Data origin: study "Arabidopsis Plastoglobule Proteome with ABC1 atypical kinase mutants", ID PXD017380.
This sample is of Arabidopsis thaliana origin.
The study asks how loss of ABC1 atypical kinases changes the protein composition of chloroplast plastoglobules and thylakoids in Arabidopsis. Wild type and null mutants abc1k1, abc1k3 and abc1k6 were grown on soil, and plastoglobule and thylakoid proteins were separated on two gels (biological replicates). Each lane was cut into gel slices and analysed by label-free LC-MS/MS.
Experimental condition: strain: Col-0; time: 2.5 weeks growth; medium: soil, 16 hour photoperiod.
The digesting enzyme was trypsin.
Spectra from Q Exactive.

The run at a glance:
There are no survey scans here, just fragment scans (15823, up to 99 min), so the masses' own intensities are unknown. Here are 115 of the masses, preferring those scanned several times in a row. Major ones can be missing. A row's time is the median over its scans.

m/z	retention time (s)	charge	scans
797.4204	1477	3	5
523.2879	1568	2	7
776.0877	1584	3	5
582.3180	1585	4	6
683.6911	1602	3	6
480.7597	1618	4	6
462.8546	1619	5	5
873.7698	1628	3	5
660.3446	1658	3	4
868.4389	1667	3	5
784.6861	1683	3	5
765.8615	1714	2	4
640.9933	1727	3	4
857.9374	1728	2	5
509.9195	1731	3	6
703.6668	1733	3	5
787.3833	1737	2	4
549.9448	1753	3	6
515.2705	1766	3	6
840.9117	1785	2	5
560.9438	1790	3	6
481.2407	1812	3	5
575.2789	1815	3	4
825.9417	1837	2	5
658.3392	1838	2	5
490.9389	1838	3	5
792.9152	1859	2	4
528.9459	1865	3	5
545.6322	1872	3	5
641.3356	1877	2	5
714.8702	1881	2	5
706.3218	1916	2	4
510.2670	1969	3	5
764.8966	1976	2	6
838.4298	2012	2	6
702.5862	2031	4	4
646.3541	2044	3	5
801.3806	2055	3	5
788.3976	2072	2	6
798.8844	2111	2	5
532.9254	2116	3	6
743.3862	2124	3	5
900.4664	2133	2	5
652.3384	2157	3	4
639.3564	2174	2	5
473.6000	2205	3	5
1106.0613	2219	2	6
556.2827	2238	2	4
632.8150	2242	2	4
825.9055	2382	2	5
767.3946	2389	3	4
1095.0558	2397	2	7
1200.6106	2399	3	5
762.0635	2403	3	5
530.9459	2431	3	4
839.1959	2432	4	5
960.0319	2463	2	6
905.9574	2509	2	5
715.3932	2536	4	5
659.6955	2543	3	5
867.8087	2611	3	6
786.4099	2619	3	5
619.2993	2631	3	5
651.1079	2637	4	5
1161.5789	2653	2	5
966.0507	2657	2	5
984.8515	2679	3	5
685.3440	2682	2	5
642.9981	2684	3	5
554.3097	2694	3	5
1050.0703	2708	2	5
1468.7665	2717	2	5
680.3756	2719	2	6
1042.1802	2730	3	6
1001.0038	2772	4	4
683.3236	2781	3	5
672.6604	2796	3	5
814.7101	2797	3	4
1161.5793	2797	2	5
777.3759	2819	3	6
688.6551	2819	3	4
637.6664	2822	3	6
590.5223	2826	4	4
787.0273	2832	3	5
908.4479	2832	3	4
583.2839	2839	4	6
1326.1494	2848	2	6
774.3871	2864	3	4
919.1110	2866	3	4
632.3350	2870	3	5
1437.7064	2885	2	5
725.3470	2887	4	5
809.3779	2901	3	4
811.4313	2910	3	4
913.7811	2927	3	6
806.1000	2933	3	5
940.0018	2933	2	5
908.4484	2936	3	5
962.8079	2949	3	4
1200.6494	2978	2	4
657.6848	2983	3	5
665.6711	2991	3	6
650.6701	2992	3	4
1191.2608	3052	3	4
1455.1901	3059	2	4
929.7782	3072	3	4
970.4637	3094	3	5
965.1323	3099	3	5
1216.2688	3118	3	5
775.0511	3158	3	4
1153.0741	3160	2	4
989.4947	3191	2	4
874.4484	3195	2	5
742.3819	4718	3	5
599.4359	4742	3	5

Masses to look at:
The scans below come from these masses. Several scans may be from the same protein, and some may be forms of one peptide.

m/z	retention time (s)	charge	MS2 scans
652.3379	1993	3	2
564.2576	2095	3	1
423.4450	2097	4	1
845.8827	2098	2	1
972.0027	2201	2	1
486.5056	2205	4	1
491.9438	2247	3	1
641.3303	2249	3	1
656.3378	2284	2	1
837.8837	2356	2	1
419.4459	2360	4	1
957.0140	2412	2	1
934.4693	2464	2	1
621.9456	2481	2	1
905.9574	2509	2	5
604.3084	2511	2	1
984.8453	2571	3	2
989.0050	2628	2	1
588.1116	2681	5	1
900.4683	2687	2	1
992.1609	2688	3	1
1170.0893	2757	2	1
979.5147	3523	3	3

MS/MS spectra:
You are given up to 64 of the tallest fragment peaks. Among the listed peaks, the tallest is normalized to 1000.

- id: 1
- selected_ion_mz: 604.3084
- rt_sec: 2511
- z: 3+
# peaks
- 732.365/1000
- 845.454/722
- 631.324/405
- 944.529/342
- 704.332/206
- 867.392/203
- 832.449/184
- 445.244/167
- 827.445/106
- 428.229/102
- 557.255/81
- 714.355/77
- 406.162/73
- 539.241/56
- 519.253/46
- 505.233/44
Candidates, best first:
- AQVEEFYVITWNSPK 99%
Protein: Photosystem I reaction center subunit II-1, chloroplastic (psaD1, Q9S7H1) (or a close relative)
Peak identities: 406.162 -> int(EEF) | 445.244 -> y4 | 505.233 -> int(VEEF) | 539.241 -> b5-H2O | 557.255 -> b5 | 631.324 -> y5 | 704.332 -> b6 | 714.355 -> y6-H2O | 732.365 -> y6 | 827.445 -> y7-H2O | 845.454 -> y7 | 867.392 -> b7 | 944.529 -> y8

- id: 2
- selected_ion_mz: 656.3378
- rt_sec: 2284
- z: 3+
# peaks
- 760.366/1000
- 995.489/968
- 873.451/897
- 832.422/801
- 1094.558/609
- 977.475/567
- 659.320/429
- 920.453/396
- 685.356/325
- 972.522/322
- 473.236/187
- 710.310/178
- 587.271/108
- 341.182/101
Candidates, best first:
- KAQVEEFYVITWNS(fo)PK 40%
- something else 60%
Protein: Photosystem I reaction center subunit II-1, chloroplastic (psaD1, Q9S7H1) (or a close relative), if the peptide is right
Peak identities: 341.182 -> y3-H2O | 473.236 -> y4 | 659.320 -> y5 | 685.356 -> b6 | 760.366 -> y6 | 832.422 -> b7 | 873.451 -> y7 | 972.522 -> y8 | 977.475 -> b8-H2O | 995.489 -> b8 | 1094.558 -> b9

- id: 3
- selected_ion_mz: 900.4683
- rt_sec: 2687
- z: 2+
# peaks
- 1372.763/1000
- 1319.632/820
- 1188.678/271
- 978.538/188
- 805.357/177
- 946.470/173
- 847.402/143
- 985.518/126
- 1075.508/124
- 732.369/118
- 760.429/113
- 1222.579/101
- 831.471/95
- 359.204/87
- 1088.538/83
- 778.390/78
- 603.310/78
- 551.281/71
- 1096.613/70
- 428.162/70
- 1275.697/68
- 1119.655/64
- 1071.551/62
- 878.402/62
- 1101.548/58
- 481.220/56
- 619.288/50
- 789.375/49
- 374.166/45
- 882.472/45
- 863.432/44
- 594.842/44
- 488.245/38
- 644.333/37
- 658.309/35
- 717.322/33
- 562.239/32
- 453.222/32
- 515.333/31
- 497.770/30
Candidates, best first:
- DPNTPSPIFAGSTGGLLR 90%
Protein: Photosystem I reaction center subunit II-1, chloroplastic (psaD1, Q9S7H1) (or a close relative)
Peak identities: 515.333 -> y5 | 594.842 -> y12^2 | 760.429 -> y8 | 831.471 -> y9 | 978.538 -> y10 | 1188.678 -> y12 | 1275.697 -> y13 | 1372.763 -> y14

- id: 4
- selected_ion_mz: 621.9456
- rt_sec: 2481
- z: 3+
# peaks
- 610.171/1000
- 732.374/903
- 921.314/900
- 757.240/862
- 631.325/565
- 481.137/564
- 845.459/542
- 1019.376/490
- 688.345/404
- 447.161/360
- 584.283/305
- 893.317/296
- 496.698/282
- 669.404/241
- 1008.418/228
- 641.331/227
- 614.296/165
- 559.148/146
Candidates, best first:
- AQVEEFYVITWNSPK + an iron(III) ion in place of three protons (+52.911 Da) (site open) 40%
- something else 60%
Protein: Photosystem I reaction center subunit II-1, chloroplastic (psaD1, Q9S7H1) (or a close relative), if the peptide is right
Peak identities: 610.171 -> b5 | 614.296 -> y5-NH3 | 631.325 -> y5 | 732.374 -> y6 | 757.240 -> b6 | 845.459 -> y7 | 1019.376 -> b8

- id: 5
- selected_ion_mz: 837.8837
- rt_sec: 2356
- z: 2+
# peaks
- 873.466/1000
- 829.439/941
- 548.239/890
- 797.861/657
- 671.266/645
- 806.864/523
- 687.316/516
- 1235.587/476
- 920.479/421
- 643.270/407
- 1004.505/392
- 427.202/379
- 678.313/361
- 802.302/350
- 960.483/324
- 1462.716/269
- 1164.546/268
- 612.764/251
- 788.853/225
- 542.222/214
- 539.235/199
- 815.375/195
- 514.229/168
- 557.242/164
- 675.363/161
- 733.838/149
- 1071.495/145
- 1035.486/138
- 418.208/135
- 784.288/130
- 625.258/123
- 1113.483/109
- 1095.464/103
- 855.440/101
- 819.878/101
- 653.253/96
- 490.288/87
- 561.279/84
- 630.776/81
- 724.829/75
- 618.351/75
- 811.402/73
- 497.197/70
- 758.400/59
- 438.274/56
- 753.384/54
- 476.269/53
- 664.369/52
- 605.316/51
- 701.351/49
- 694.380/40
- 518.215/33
Candidates, best first:
- EQIFEMPTGGAAIMR with an aluminium ion in place of three protons (+23.958 Da) (unlocalised) 40%
- something else 60%
Protein: Photosystem I reaction center subunit II-1, chloroplastic (psaD1, Q9S7H1) (or a close relative), if the peptide is right
Peak identities: 490.288 -> y4 | 514.229 -> a4 | 542.222 -> b4 | 643.270 -> a5 | 653.253 -> b5-H2O | 671.266 -> b5 | 675.363 -> y7 | 758.400 -> y8-H2O | 784.288 -> b6-H2O | 802.302 -> b6 | 873.466 -> y9 | 1004.505 -> y10

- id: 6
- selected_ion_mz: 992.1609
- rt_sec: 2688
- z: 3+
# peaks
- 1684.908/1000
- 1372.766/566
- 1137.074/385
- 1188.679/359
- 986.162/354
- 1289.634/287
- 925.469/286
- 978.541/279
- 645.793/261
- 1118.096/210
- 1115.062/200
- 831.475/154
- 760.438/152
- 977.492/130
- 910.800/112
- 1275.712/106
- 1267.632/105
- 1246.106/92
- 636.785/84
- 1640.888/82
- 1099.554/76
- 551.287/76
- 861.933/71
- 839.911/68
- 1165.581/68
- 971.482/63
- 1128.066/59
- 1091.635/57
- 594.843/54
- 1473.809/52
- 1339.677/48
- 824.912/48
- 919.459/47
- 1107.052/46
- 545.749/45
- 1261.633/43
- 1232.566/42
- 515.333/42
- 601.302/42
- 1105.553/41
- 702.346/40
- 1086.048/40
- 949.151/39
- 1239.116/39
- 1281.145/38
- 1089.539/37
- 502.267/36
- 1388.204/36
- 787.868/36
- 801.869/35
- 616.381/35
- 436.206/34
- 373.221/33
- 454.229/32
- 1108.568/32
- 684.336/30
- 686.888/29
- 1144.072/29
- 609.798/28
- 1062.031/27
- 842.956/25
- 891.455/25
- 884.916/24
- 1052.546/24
Against scan 3, the neutral mass is about 1174.54 Da heavier. The peaks in common include that scan's y5, y8, y9, y10, y12, y12^2, y13 and y14.
Candidates, best first:
- EAPVGFTPPQLDPNTPSPIFAGSTGGLLR with a calcium ion in place of two protons (+37.947 Da); the site is not settled 90%
Protein: Photosystem I reaction center subunit II-1, chloroplastic (psaD1, Q9S7H1) (or a close relative)
Peak identities: 454.229 -> b5 | 502.267 -> int(PVGFT) | 515.333 -> y5 | 594.843 -> y12^2 | 601.302 -> b6 | 616.381 -> y6 | 684.336 -> b7-H2O | 686.888 -> y14^2 | 702.346 -> b7 | 760.438 -> y8 | 831.475 -> y9 | 842.956 -> y17^2 | 919.459 -> y18^2 | 925.469 -> y27^3 | 949.151 -> y28^3 | 978.541 -> y10 | 986.162 -> precursor-H2O^3 | 1091.635 -> y11 | 1128.066 -> y22-H2O^2 | 1137.074 -> y22^2 | 1188.679 -> y12 | 1275.712 -> y13 | 1281.145 -> y25-NH3^2 | 1289.634 -> y25^2 | 1372.766 -> y14 | 1473.809 -> y15 | 1684.908 -> y17

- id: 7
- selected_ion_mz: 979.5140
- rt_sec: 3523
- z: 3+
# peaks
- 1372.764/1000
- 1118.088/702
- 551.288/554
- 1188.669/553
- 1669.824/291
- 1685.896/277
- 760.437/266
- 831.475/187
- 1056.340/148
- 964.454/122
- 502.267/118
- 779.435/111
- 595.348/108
Relative to scan 6, the neutral mass is about 37.94 Da lighter. Shared peaks include that scan's y8, y9, y12 and y14. Moved by the same mass, divided by the ion's charge: scan 6's y22^2 to 1118.088.
Candidates, best first:
- EAPVGFTPPQLDPNTPSPIFAGSTGGLLR 60%
- something else 40%
Protein: Photosystem I reaction center subunit II-1, chloroplastic (psaD1, Q9S7H1) (or a close relative), if the peptide is right
Peak identities: 502.267 -> int(PVGFT) | 551.288 -> int(PPQLD) | 760.437 -> y8 | 831.475 -> y9 | 1118.088 -> y22^2 | 1188.669 -> y12 | 1372.764 -> y14

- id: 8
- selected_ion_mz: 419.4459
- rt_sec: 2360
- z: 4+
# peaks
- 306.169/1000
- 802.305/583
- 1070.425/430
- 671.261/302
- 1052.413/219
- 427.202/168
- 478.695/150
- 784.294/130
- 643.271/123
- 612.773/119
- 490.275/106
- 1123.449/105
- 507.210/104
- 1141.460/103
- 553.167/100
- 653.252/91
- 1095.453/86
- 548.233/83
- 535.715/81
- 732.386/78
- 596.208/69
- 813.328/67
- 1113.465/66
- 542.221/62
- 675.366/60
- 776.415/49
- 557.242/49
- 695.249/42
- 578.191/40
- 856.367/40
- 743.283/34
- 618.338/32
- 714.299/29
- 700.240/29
Candidates, best first:
- EQIFEMPTGGAAIMR plus an aluminium ion in place of three protons (+23.958 Da), site not determined 90%
Protein: Photosystem I reaction center subunit II-1, chloroplastic (psaD1, Q9S7H1) (or a close relative)
Peak identities: 490.275 -> y4 | 542.221 -> b4 | 618.338 -> y6 | 643.271 -> a5 | 653.252 -> b5-H2O | 671.261 -> b5 | 675.366 -> y7 | 776.415 -> y8 | 784.294 -> b6-H2O | 802.305 -> b6

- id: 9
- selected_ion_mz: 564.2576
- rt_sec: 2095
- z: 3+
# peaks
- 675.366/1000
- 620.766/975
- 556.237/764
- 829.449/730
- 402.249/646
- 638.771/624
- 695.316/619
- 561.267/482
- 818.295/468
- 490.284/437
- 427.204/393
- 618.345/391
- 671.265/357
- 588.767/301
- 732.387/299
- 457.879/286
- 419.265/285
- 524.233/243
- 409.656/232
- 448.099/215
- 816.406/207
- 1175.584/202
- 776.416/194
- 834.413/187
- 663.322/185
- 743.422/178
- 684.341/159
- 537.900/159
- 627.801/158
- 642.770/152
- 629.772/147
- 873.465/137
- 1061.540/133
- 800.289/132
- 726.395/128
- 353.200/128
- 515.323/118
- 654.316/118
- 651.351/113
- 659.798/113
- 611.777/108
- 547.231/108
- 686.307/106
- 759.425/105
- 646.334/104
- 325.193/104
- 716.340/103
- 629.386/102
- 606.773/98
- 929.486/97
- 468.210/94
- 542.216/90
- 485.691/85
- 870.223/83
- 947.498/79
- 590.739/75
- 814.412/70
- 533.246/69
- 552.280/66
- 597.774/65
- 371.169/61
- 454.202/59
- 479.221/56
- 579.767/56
Relative to scan 8, the neutral mass is about 16.00 Da heavier. The peaks in common include scan 8's b4, b5, y4, y6, y7 and y8. Shifted by that mass: scan 8's b6 to 818.295.
Candidates, best first:
- EQIFEM(ox)PTGGAAIMR with an aluminium ion in place of three protons (+23.958 Da) (unlocalised) 90%
Protein: Photosystem I reaction center subunit II-1, chloroplastic (psaD1, Q9S7H1) (or a close relative)
Peak identities: 490.284 -> y4 | 542.216 -> b4 | 618.345 -> y6 | 671.265 -> b5 | 675.366 -> y7 | 776.416 -> y8 | 800.289 -> b6-H2O | 818.295 -> b6 | 873.465 -> y9

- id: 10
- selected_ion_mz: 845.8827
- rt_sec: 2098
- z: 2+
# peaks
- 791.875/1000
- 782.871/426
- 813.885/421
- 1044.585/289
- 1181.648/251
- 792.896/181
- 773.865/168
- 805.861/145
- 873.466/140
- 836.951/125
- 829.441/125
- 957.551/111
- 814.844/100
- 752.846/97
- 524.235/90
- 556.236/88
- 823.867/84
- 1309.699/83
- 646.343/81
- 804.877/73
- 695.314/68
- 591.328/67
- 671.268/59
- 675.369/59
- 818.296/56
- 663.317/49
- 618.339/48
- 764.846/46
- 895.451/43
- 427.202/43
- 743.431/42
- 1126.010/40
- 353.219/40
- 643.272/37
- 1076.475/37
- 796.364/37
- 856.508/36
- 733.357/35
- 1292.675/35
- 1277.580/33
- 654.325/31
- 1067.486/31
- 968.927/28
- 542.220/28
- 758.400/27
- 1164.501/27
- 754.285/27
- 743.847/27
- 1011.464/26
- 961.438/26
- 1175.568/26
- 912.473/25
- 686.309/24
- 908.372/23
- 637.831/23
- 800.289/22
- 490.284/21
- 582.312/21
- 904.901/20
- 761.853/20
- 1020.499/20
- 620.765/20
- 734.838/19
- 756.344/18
Candidates, best first:
- EQIFEM(ox)PTGGAAIMR + an aluminium ion in place of three protons (+23.958 Da) (site open) 40%
- something else 60%
Protein: Photosystem I reaction center subunit II-1, chloroplastic (psaD1, Q9S7H1) (or a close relative), if the peptide is right
Peak identities: 490.284 -> y4 | 542.220 -> b4 | 618.339 -> y6 | 643.272 -> a5 | 671.268 -> b5 | 675.369 -> y7 | 758.400 -> y8-H2O | 800.289 -> b6-H2O | 813.885 -> precursor-CH4SO^2 | 818.296 -> b6 | 873.466 -> y9 | 1020.499 -> y10

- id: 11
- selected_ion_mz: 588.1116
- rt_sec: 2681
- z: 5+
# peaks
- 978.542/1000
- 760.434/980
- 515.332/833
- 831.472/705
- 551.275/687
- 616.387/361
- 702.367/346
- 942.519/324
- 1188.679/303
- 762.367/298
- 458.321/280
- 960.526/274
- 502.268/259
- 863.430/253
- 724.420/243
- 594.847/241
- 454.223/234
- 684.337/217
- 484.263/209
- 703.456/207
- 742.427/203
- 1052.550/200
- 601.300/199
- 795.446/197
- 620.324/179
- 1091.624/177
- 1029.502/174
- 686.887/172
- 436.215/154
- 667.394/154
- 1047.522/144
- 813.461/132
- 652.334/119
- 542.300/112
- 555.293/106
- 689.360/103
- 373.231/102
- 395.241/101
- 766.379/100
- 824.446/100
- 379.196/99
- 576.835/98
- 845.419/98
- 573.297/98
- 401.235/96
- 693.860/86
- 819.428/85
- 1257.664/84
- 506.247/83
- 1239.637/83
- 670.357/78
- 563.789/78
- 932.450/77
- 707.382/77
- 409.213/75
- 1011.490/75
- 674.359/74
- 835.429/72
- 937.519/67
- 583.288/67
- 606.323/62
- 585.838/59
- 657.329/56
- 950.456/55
Relative to scan 6, the neutral mass is about 37.94 Da lighter. Shared peaks include that scan's y5, y8, y9, y10, y11, y12, y12^2 and y14^2.
Candidates, best first:
- EAPVGFTPPQLDPNTPSPIFAGSTGGLLR 90%
Protein: Photosystem I reaction center subunit II-1, chloroplastic (psaD1, Q9S7H1) (or a close relative)
Peak identities: 379.196 -> b4-H2O | 502.268 -> int(PVGFT) | 515.332 -> y5 | 542.300 -> int(PSPIF) | 583.288 -> b6-H2O | 585.838 -> y12-H2O^2 | 594.847 -> y12^2 | 601.300 -> b6 | 684.337 -> b7-H2O | 686.887 -> y14^2 | 742.427 -> y8-H2O | 760.434 -> y8 | 813.461 -> y9-H2O | 831.472 -> y9 | 960.526 -> y10-H2O | 978.542 -> y10 | 1091.624 -> y11 | 1188.679 -> y12

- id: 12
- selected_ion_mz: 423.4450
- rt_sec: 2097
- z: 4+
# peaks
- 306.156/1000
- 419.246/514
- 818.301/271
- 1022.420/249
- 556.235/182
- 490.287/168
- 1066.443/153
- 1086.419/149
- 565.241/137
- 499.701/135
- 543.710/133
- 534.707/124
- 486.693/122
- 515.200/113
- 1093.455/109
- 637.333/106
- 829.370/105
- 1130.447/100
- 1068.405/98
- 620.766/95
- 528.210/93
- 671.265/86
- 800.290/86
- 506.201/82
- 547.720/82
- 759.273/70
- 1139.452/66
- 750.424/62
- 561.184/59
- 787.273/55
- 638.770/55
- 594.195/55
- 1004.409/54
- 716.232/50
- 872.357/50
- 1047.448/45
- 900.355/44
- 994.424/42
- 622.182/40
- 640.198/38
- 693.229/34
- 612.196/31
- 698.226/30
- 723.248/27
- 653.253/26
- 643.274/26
Candidates, best first:
- EQIFEM(ox)PTGGAAIMR, carrying an aluminium ion in place of three protons (+23.958 Da) at an undetermined site 40%
- something else 60%
Protein: Photosystem I reaction center subunit II-1, chloroplastic (psaD1, Q9S7H1) (or a close relative), if the peptide is right
Peak identities: 419.246 -> y3 | 490.287 -> y4 | 643.274 -> a5 | 653.253 -> b5-H2O | 671.265 -> b5 | 800.290 -> b6-H2O | 818.301 -> b6 | 1066.443 -> b10-CH4SO | 1130.447 -> b10

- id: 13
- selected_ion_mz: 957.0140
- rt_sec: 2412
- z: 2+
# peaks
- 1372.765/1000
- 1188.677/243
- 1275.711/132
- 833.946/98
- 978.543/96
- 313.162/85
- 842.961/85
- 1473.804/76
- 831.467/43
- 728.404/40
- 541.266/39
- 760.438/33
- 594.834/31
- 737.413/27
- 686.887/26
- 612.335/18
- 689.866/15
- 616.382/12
Against scan 3, the neutral mass is about 113.09 Da heavier. The peaks in common include that scan's y8, y9, y10, y12, y13 and y14.
Candidates, best first:
- LDPNTPSPIFAGSTGGLLR 99%
Protein: Photosystem I reaction center subunit II-1, chloroplastic (psaD1, Q9S7H1) (or a close relative)
Peak identities: 541.266 -> b5 | 616.382 -> y6 | 686.887 -> y14^2 | 728.404 -> y15-H2O^2 | 737.413 -> y15^2 | 760.438 -> y8 | 831.467 -> y9 | 833.946 -> y17-H2O^2 | 842.961 -> y17^2 | 978.543 -> y10 | 1188.677 -> y12 | 1275.711 -> y13 | 1372.765 -> y14 | 1473.804 -> y15

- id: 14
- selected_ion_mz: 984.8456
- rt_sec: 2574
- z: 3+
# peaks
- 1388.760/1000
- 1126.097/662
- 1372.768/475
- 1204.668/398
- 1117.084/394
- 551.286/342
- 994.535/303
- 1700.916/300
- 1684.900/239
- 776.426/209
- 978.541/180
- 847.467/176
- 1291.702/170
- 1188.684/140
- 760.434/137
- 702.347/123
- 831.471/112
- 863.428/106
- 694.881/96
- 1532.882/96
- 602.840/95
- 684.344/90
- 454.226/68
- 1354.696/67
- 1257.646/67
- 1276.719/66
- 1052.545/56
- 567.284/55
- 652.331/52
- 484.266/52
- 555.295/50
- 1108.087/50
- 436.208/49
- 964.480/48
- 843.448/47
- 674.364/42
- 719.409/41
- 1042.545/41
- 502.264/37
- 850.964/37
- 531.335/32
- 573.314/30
Candidates, best first: not identified

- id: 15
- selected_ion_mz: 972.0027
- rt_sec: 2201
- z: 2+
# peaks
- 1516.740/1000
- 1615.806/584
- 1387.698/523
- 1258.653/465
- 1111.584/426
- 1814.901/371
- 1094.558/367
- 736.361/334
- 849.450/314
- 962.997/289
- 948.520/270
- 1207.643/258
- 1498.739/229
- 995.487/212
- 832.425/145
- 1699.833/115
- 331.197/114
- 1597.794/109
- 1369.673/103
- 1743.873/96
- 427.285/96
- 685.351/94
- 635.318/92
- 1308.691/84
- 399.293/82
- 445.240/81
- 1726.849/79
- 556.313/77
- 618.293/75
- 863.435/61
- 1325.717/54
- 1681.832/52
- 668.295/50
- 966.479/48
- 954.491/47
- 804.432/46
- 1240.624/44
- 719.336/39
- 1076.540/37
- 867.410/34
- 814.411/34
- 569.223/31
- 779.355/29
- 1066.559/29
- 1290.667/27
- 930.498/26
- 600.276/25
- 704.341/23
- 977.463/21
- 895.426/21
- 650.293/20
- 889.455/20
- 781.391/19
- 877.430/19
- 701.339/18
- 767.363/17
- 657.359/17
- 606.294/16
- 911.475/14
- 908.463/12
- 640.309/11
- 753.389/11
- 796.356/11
Candidates, best first:
- KAQVEEFYVITW(kyn)NSPK 90%
Protein: Photosystem I reaction center subunit II-1, chloroplastic (psaD1, Q9S7H1) (or a close relative)
Peak identities: 331.197 -> y3 | 445.240 -> y4 | 556.313 -> b5 | 569.223 -> int(EEFY) | 618.293 -> y5-NH3 | 635.318 -> y5 | 657.359 -> a6 | 685.351 -> b6 | 719.336 -> y6-NH3 | 736.361 -> y6 | 804.432 -> a7 | 814.411 -> b7-H2O | 832.425 -> b7 | 849.450 -> y7 | 863.435 -> y14-H2O^2 | 948.520 -> y8 | 962.997 -> precursor-H2O^2 | 995.487 -> b8 | 1066.559 -> a9 | 1076.540 -> b9-H2O | 1094.558 -> b9 | 1111.584 -> y9 | 1207.643 -> b10 | 1258.653 -> y10 | 1290.667 -> b11-H2O | 1308.691 -> b11 | 1369.673 -> y11-H2O | 1387.698 -> y11 | 1516.740 -> y12 | 1597.794 -> y13-H2O | 1615.806 -> y13 | 1681.832 -> b14-H2O | 1699.833 -> b14 | 1726.849 -> y14-NH3 | 1743.873 -> y14 | 1814.901 -> y15

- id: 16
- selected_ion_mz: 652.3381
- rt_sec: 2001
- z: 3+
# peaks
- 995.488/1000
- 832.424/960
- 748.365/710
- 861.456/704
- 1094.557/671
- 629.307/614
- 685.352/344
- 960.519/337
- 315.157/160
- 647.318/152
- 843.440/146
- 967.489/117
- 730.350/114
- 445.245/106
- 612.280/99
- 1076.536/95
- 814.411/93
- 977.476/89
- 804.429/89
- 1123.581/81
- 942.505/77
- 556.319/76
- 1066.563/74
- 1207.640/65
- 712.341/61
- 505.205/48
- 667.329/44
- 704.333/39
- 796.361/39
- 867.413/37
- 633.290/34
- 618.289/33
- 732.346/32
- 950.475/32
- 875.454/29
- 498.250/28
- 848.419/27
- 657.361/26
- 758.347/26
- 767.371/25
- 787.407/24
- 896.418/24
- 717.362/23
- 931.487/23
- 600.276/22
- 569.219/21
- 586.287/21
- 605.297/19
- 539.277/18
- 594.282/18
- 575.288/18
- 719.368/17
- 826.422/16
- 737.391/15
Relative to scan 15, this peptide measures about 12.00 Da heavier. Recurring here: scan 15's b6, b7, b8, b9, b10 and y4. Shifted by that mass: scan 15's y5 to 647.318, y6 to 748.365, y7 to 861.456, y8 to 960.519, y9 to 1123.581.
Candidates, best first:
- KAQVEEFYVITW(ox)NSPK 75%
- something else 25%
Protein: Photosystem I reaction center subunit II-1, chloroplastic (psaD1, Q9S7H1) (or a close relative), if the peptide is right
Peak identities: 315.157 -> y5-H2O^2 | 445.245 -> y4 | 498.250 -> b8^2 | 505.205 -> int(TW(ox)NS) | 629.307 -> y5-H2O | 647.318 -> y5 | 657.361 -> a6 | 685.352 -> b6 | 730.350 -> y6-H2O | 748.365 -> y6 | 804.429 -> a7 | 814.411 -> y13^2 | 832.424 -> b7 | 843.440 -> y7-H2O | 861.456 -> y7 | 942.505 -> y8-H2O | 960.519 -> y8 | 967.489 -> a8 | 977.476 -> b8-H2O | 995.488 -> b8 | 1066.563 -> a9 | 1076.536 -> b9-H2O | 1094.557 -> b9 | 1123.581 -> y9 | 1207.640 -> b10

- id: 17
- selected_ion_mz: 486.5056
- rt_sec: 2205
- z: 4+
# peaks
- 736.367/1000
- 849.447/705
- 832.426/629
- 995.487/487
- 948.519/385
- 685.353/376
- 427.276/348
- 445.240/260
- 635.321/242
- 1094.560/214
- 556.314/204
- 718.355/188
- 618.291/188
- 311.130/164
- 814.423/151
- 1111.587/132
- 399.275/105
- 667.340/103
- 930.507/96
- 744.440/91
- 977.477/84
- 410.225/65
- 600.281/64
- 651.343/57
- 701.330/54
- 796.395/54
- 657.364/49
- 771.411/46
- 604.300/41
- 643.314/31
The same neutral mass as scan 15, in a different charge state and at about the same time. The peaks in common include that scan's b8, b9, y4, y5, y6, y7, y8 and y9.
Candidates, best first:
- KAQVEEFYVITW(kyn)NSPK 90%
Protein: Photosystem I reaction center subunit II-1, chloroplastic (psaD1, Q9S7H1) (or a close relative)
Peak identities: 445.240 -> y4 | 556.314 -> b5 | 618.291 -> y5-NH3 | 635.321 -> y5 | 657.364 -> a6 | 667.340 -> b6-H2O | 685.353 -> b6 | 718.355 -> y6-H2O | 736.367 -> y6 | 814.423 -> b7-H2O | 832.426 -> b7 | 849.447 -> y7 | 930.507 -> y8-H2O | 948.519 -> y8 | 977.477 -> b8-H2O | 995.487 -> b8 | 1094.560 -> b9 | 1111.587 -> y9

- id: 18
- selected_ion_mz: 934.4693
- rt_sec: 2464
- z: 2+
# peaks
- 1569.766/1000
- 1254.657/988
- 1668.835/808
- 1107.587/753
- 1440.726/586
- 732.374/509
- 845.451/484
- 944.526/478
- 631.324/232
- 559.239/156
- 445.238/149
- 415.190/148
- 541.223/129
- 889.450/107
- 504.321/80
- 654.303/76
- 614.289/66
Relative to scan 1, the neutral mass is about 57.02 Da heavier. Recurring here: scan 1's y4, y5, y6, y7 and y8.
Candidates, best first:
- AQVEE(cam)FYVITWNSPK 70%
- something else 30%
Protein: Photosystem I reaction center subunit II-1, chloroplastic (psaD1, Q9S7H1) (or a close relative), if the peptide is right
Peak identities: 445.238 -> y4 | 631.324 -> y5 | 732.374 -> y6 | 845.451 -> y7 | 944.526 -> y8 | 1107.587 -> y9 | 1254.657 -> y10 | 1440.726 -> y11 | 1569.766 -> y12 | 1668.835 -> y13

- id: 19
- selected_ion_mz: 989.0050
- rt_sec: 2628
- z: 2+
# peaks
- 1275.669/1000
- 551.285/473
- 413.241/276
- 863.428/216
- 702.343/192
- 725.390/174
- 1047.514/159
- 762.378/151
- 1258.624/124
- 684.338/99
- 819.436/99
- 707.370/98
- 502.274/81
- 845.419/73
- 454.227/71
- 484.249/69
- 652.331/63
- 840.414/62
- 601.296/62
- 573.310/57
Compared with scan 6, this peptide measures about 997.47 Da lighter. The peaks in common include that scan's b5, b6 and b7.
Candidates, best first:
- EAPVGFTPPQLDPNTPSPI 90%
Protein: Photosystem I reaction center subunit II-1, chloroplastic (psaD1, Q9S7H1) (or a close relative)
Peak identities: 413.241 -> y4 | 454.227 -> b5 | 551.285 -> int(PPQLD) | 601.296 -> b6 | 684.338 -> b7-H2O | 702.343 -> b7 | 707.370 -> y7-H2O | 725.390 -> y7 | 840.414 -> y8 | 1258.624 -> y12-NH3 | 1275.669 -> y12

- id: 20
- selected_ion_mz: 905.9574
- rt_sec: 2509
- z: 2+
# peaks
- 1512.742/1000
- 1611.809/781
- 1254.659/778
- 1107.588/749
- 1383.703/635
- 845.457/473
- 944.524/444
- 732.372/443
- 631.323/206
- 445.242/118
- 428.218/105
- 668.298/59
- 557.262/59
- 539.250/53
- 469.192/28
The same neutral mass as scan 1, at another charge and at about the same time. Recurring here: that scan's b5, y4, y5, y6, y7 and y8.
Candidates, best first:
- AQVEEFYVITWNSPK 99%
Protein: Photosystem I reaction center subunit II-1, chloroplastic (psaD1, Q9S7H1) (or a close relative)
Peak identities: 428.218 -> b4 | 445.242 -> y4 | 539.250 -> b5-H2O | 557.262 -> b5 | 631.323 -> y5 | 732.372 -> y6 | 845.457 -> y7 | 944.524 -> y8 | 1107.588 -> y9 | 1254.659 -> y10 | 1383.703 -> y11 | 1512.742 -> y12 | 1611.809 -> y13

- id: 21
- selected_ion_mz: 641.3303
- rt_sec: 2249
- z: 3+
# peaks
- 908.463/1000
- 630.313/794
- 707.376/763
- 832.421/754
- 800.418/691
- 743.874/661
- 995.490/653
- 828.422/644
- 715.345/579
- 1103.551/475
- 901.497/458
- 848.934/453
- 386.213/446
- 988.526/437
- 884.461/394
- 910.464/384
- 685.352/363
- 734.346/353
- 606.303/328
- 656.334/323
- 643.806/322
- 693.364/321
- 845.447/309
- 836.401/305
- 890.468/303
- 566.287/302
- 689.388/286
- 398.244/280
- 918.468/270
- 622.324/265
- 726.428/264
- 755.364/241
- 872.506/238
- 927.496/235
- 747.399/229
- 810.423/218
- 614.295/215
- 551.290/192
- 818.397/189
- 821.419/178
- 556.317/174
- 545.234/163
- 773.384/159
Candidates, best first:
- KAQVEEFYVITWN(-nh3)SPK 35%
- something else 65%
Protein: Photosystem I reaction center subunit II-1, chloroplastic (psaD1, Q9S7H1) (or a close relative), if the peptide is right
Peak identities: 556.317 -> b5 | 614.295 -> y5 | 685.352 -> b6 | 715.345 -> y6 | 810.423 -> y7-H2O | 828.422 -> y7 | 832.421 -> b7 | 910.464 -> y8-NH3 | 927.496 -> y8 | 995.490 -> b8

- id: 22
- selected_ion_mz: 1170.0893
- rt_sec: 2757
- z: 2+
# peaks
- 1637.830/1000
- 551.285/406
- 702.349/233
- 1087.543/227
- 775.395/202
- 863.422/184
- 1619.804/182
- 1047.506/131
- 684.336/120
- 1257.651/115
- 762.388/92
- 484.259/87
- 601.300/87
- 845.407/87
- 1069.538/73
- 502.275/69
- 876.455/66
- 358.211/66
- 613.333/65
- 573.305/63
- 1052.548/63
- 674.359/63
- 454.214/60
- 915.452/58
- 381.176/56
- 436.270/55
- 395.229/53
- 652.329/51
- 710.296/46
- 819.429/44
Relative to scan 19, this peptide measures about 362.17 Da heavier. Shared peaks include scan 19's b6 and b7. Moved by the same mass: that scan's y4 to 775.395 (y8 here), y7 to 1087.543 (y11 here), y12 to 1637.830 (y16 here).
Candidates, best first:
- EAPVGFTPPQLDPNTPSPIFAGS 90%
Protein: Photosystem I reaction center subunit II-1, chloroplastic (psaD1, Q9S7H1) (or a close relative)
Peak identities: 358.211 -> int(PIF) | 381.176 -> y4 | 395.229 -> int(PSPI) | 551.285 -> int(PPQLD) | 573.305 -> y6-H2O | 601.300 -> b6 | 613.333 -> int(PSPIFA) | 684.336 -> b7-H2O | 702.349 -> b7 | 775.395 -> y8 | 876.455 -> y9 | 1069.538 -> y11-H2O | 1087.543 -> y11 | 1619.804 -> y16-H2O | 1637.830 -> y16

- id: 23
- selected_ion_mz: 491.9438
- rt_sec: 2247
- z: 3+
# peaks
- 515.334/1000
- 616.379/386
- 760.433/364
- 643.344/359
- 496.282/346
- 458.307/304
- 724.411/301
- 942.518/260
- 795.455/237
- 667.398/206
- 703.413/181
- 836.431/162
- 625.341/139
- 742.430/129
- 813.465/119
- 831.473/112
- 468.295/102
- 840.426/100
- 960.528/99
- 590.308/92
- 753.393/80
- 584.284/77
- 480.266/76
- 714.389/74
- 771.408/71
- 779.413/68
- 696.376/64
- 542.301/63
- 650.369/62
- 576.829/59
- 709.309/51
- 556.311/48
Compared with scan 3, the neutral mass is about 326.11 Da lighter. The peaks in common include scan 3's y5, y8 and y9.
Candidates, best first:
- TPSPIFAGSTGGLLR 99%
Protein: Photosystem I reaction center subunit II-1, chloroplastic (psaD1, Q9S7H1) (or a close relative)
Peak identities: 458.307 -> y4 | 496.282 -> b5 | 515.334 -> y5 | 542.301 -> int(PSPIF) | 616.379 -> y6 | 625.341 -> b6-H2O | 643.344 -> b6 | 696.376 -> b7-H2O | 703.413 -> y7 | 714.389 -> b7 | 742.430 -> y8-H2O | 753.393 -> b8-H2O | 760.433 -> y8 | 771.408 -> b8 | 813.465 -> y9-H2O | 831.473 -> y9 | 840.426 -> b9-H2O | 960.528 -> y10-H2O

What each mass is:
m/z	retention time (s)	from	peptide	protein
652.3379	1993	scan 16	KAQVEEFYVITW(ox)NSPK (uncertain)	psaD1 (or a close relative), if the peptide is right
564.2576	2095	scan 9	EQIFEM(ox)PTGGAAIMR + an aluminium ion in place of three protons (+23.958 Da) (site open)	psaD1 (or a close relative)
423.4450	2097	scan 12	EQIFEM(ox)PTGGAAIMR and an aluminium ion in place of three protons (+23.958 Da), position not fixed by the fragments (only a guess)	psaD1 (or a close relative), if the peptide is right
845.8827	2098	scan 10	EQIFEM(ox)PTGGAAIMR with an aluminium ion in place of three protons (+23.958 Da) (unlocalised) (only a guess)	psaD1 (or a close relative), if the peptide is right
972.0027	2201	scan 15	KAQVEEFYVITW(kyn)NSPK	psaD1 (or a close relative)
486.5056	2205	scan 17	KAQVEEFYVITW(kyn)NSPK	psaD1 (or a close relative)
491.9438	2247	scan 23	TPSPIFAGSTGGLLR	psaD1 (or a close relative)
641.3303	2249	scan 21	KAQVEEFYVITWN(-nh3)SPK (only a guess)	psaD1 (or a close relative), if the peptide is right
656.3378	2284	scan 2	KAQVEEFYVITWNS(fo)PK (only a guess)	psaD1 (or a close relative), if the peptide is right
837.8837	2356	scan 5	EQIFEMPTGGAAIMR, carrying an aluminium ion in place of three protons (+23.958 Da) at an undetermined site (only a guess)	psaD1 (or a close relative), if the peptide is right
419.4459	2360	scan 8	EQIFEMPTGGAAIMR plus an aluminium ion in place of three protons (+23.958 Da), site not determined	psaD1 (or a close relative)
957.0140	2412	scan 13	LDPNTPSPIFAGSTGGLLR	psaD1 (or a close relative)
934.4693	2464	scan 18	AQVEE(cam)FYVITWNSPK (uncertain)	psaD1 (or a close relative), if the peptide is right
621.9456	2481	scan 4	AQVEEFYVITWNSPK with an iron(III) ion in place of three protons (+52.911 Da); the site is not settled (only a guess)	psaD1 (or a close relative), if the peptide is right
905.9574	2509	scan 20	AQVEEFYVITWNSPK	psaD1 (or a close relative)
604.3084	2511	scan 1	AQVEEFYVITWNSPK	psaD1 (or a close relative)
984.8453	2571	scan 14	unlabelled	-
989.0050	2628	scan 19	EAPVGFTPPQLDPNTPSPI	psaD1 (or a close relative)
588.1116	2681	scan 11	EAPVGFTPPQLDPNTPSPIFAGSTGGLLR	psaD1 (or a close relative)
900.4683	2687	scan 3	DPNTPSPIFAGSTGGLLR	psaD1 (or a close relative)
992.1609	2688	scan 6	EAPVGFTPPQLDPNTPSPIFAGSTGGLLR and a calcium ion in place of two protons (+37.947 Da), position not fixed by the fragments	psaD1 (or a close relative)
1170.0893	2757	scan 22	EAPVGFTPPQLDPNTPSPIFAGS	psaD1 (or a close relative)
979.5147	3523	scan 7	EAPVGFTPPQLDPNTPSPIFAGSTGGLLR (uncertain)	psaD1 (or a close relative), if the peptide is right

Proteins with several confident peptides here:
- Scans 1, 3, 6, 8, 9, 11, 13, 15, 17, 19, 20, 22 and 23: 9 peptides of Photosystem I reaction center subunit II-1, chloroplastic (psaD1, Q9S7H1). These scans cover residues 62-121 of its 208 residues. Each could also come from a close relative. Scans 2, 4, 5, 7, 10, 12, 16, 18 and 21 may belong here too.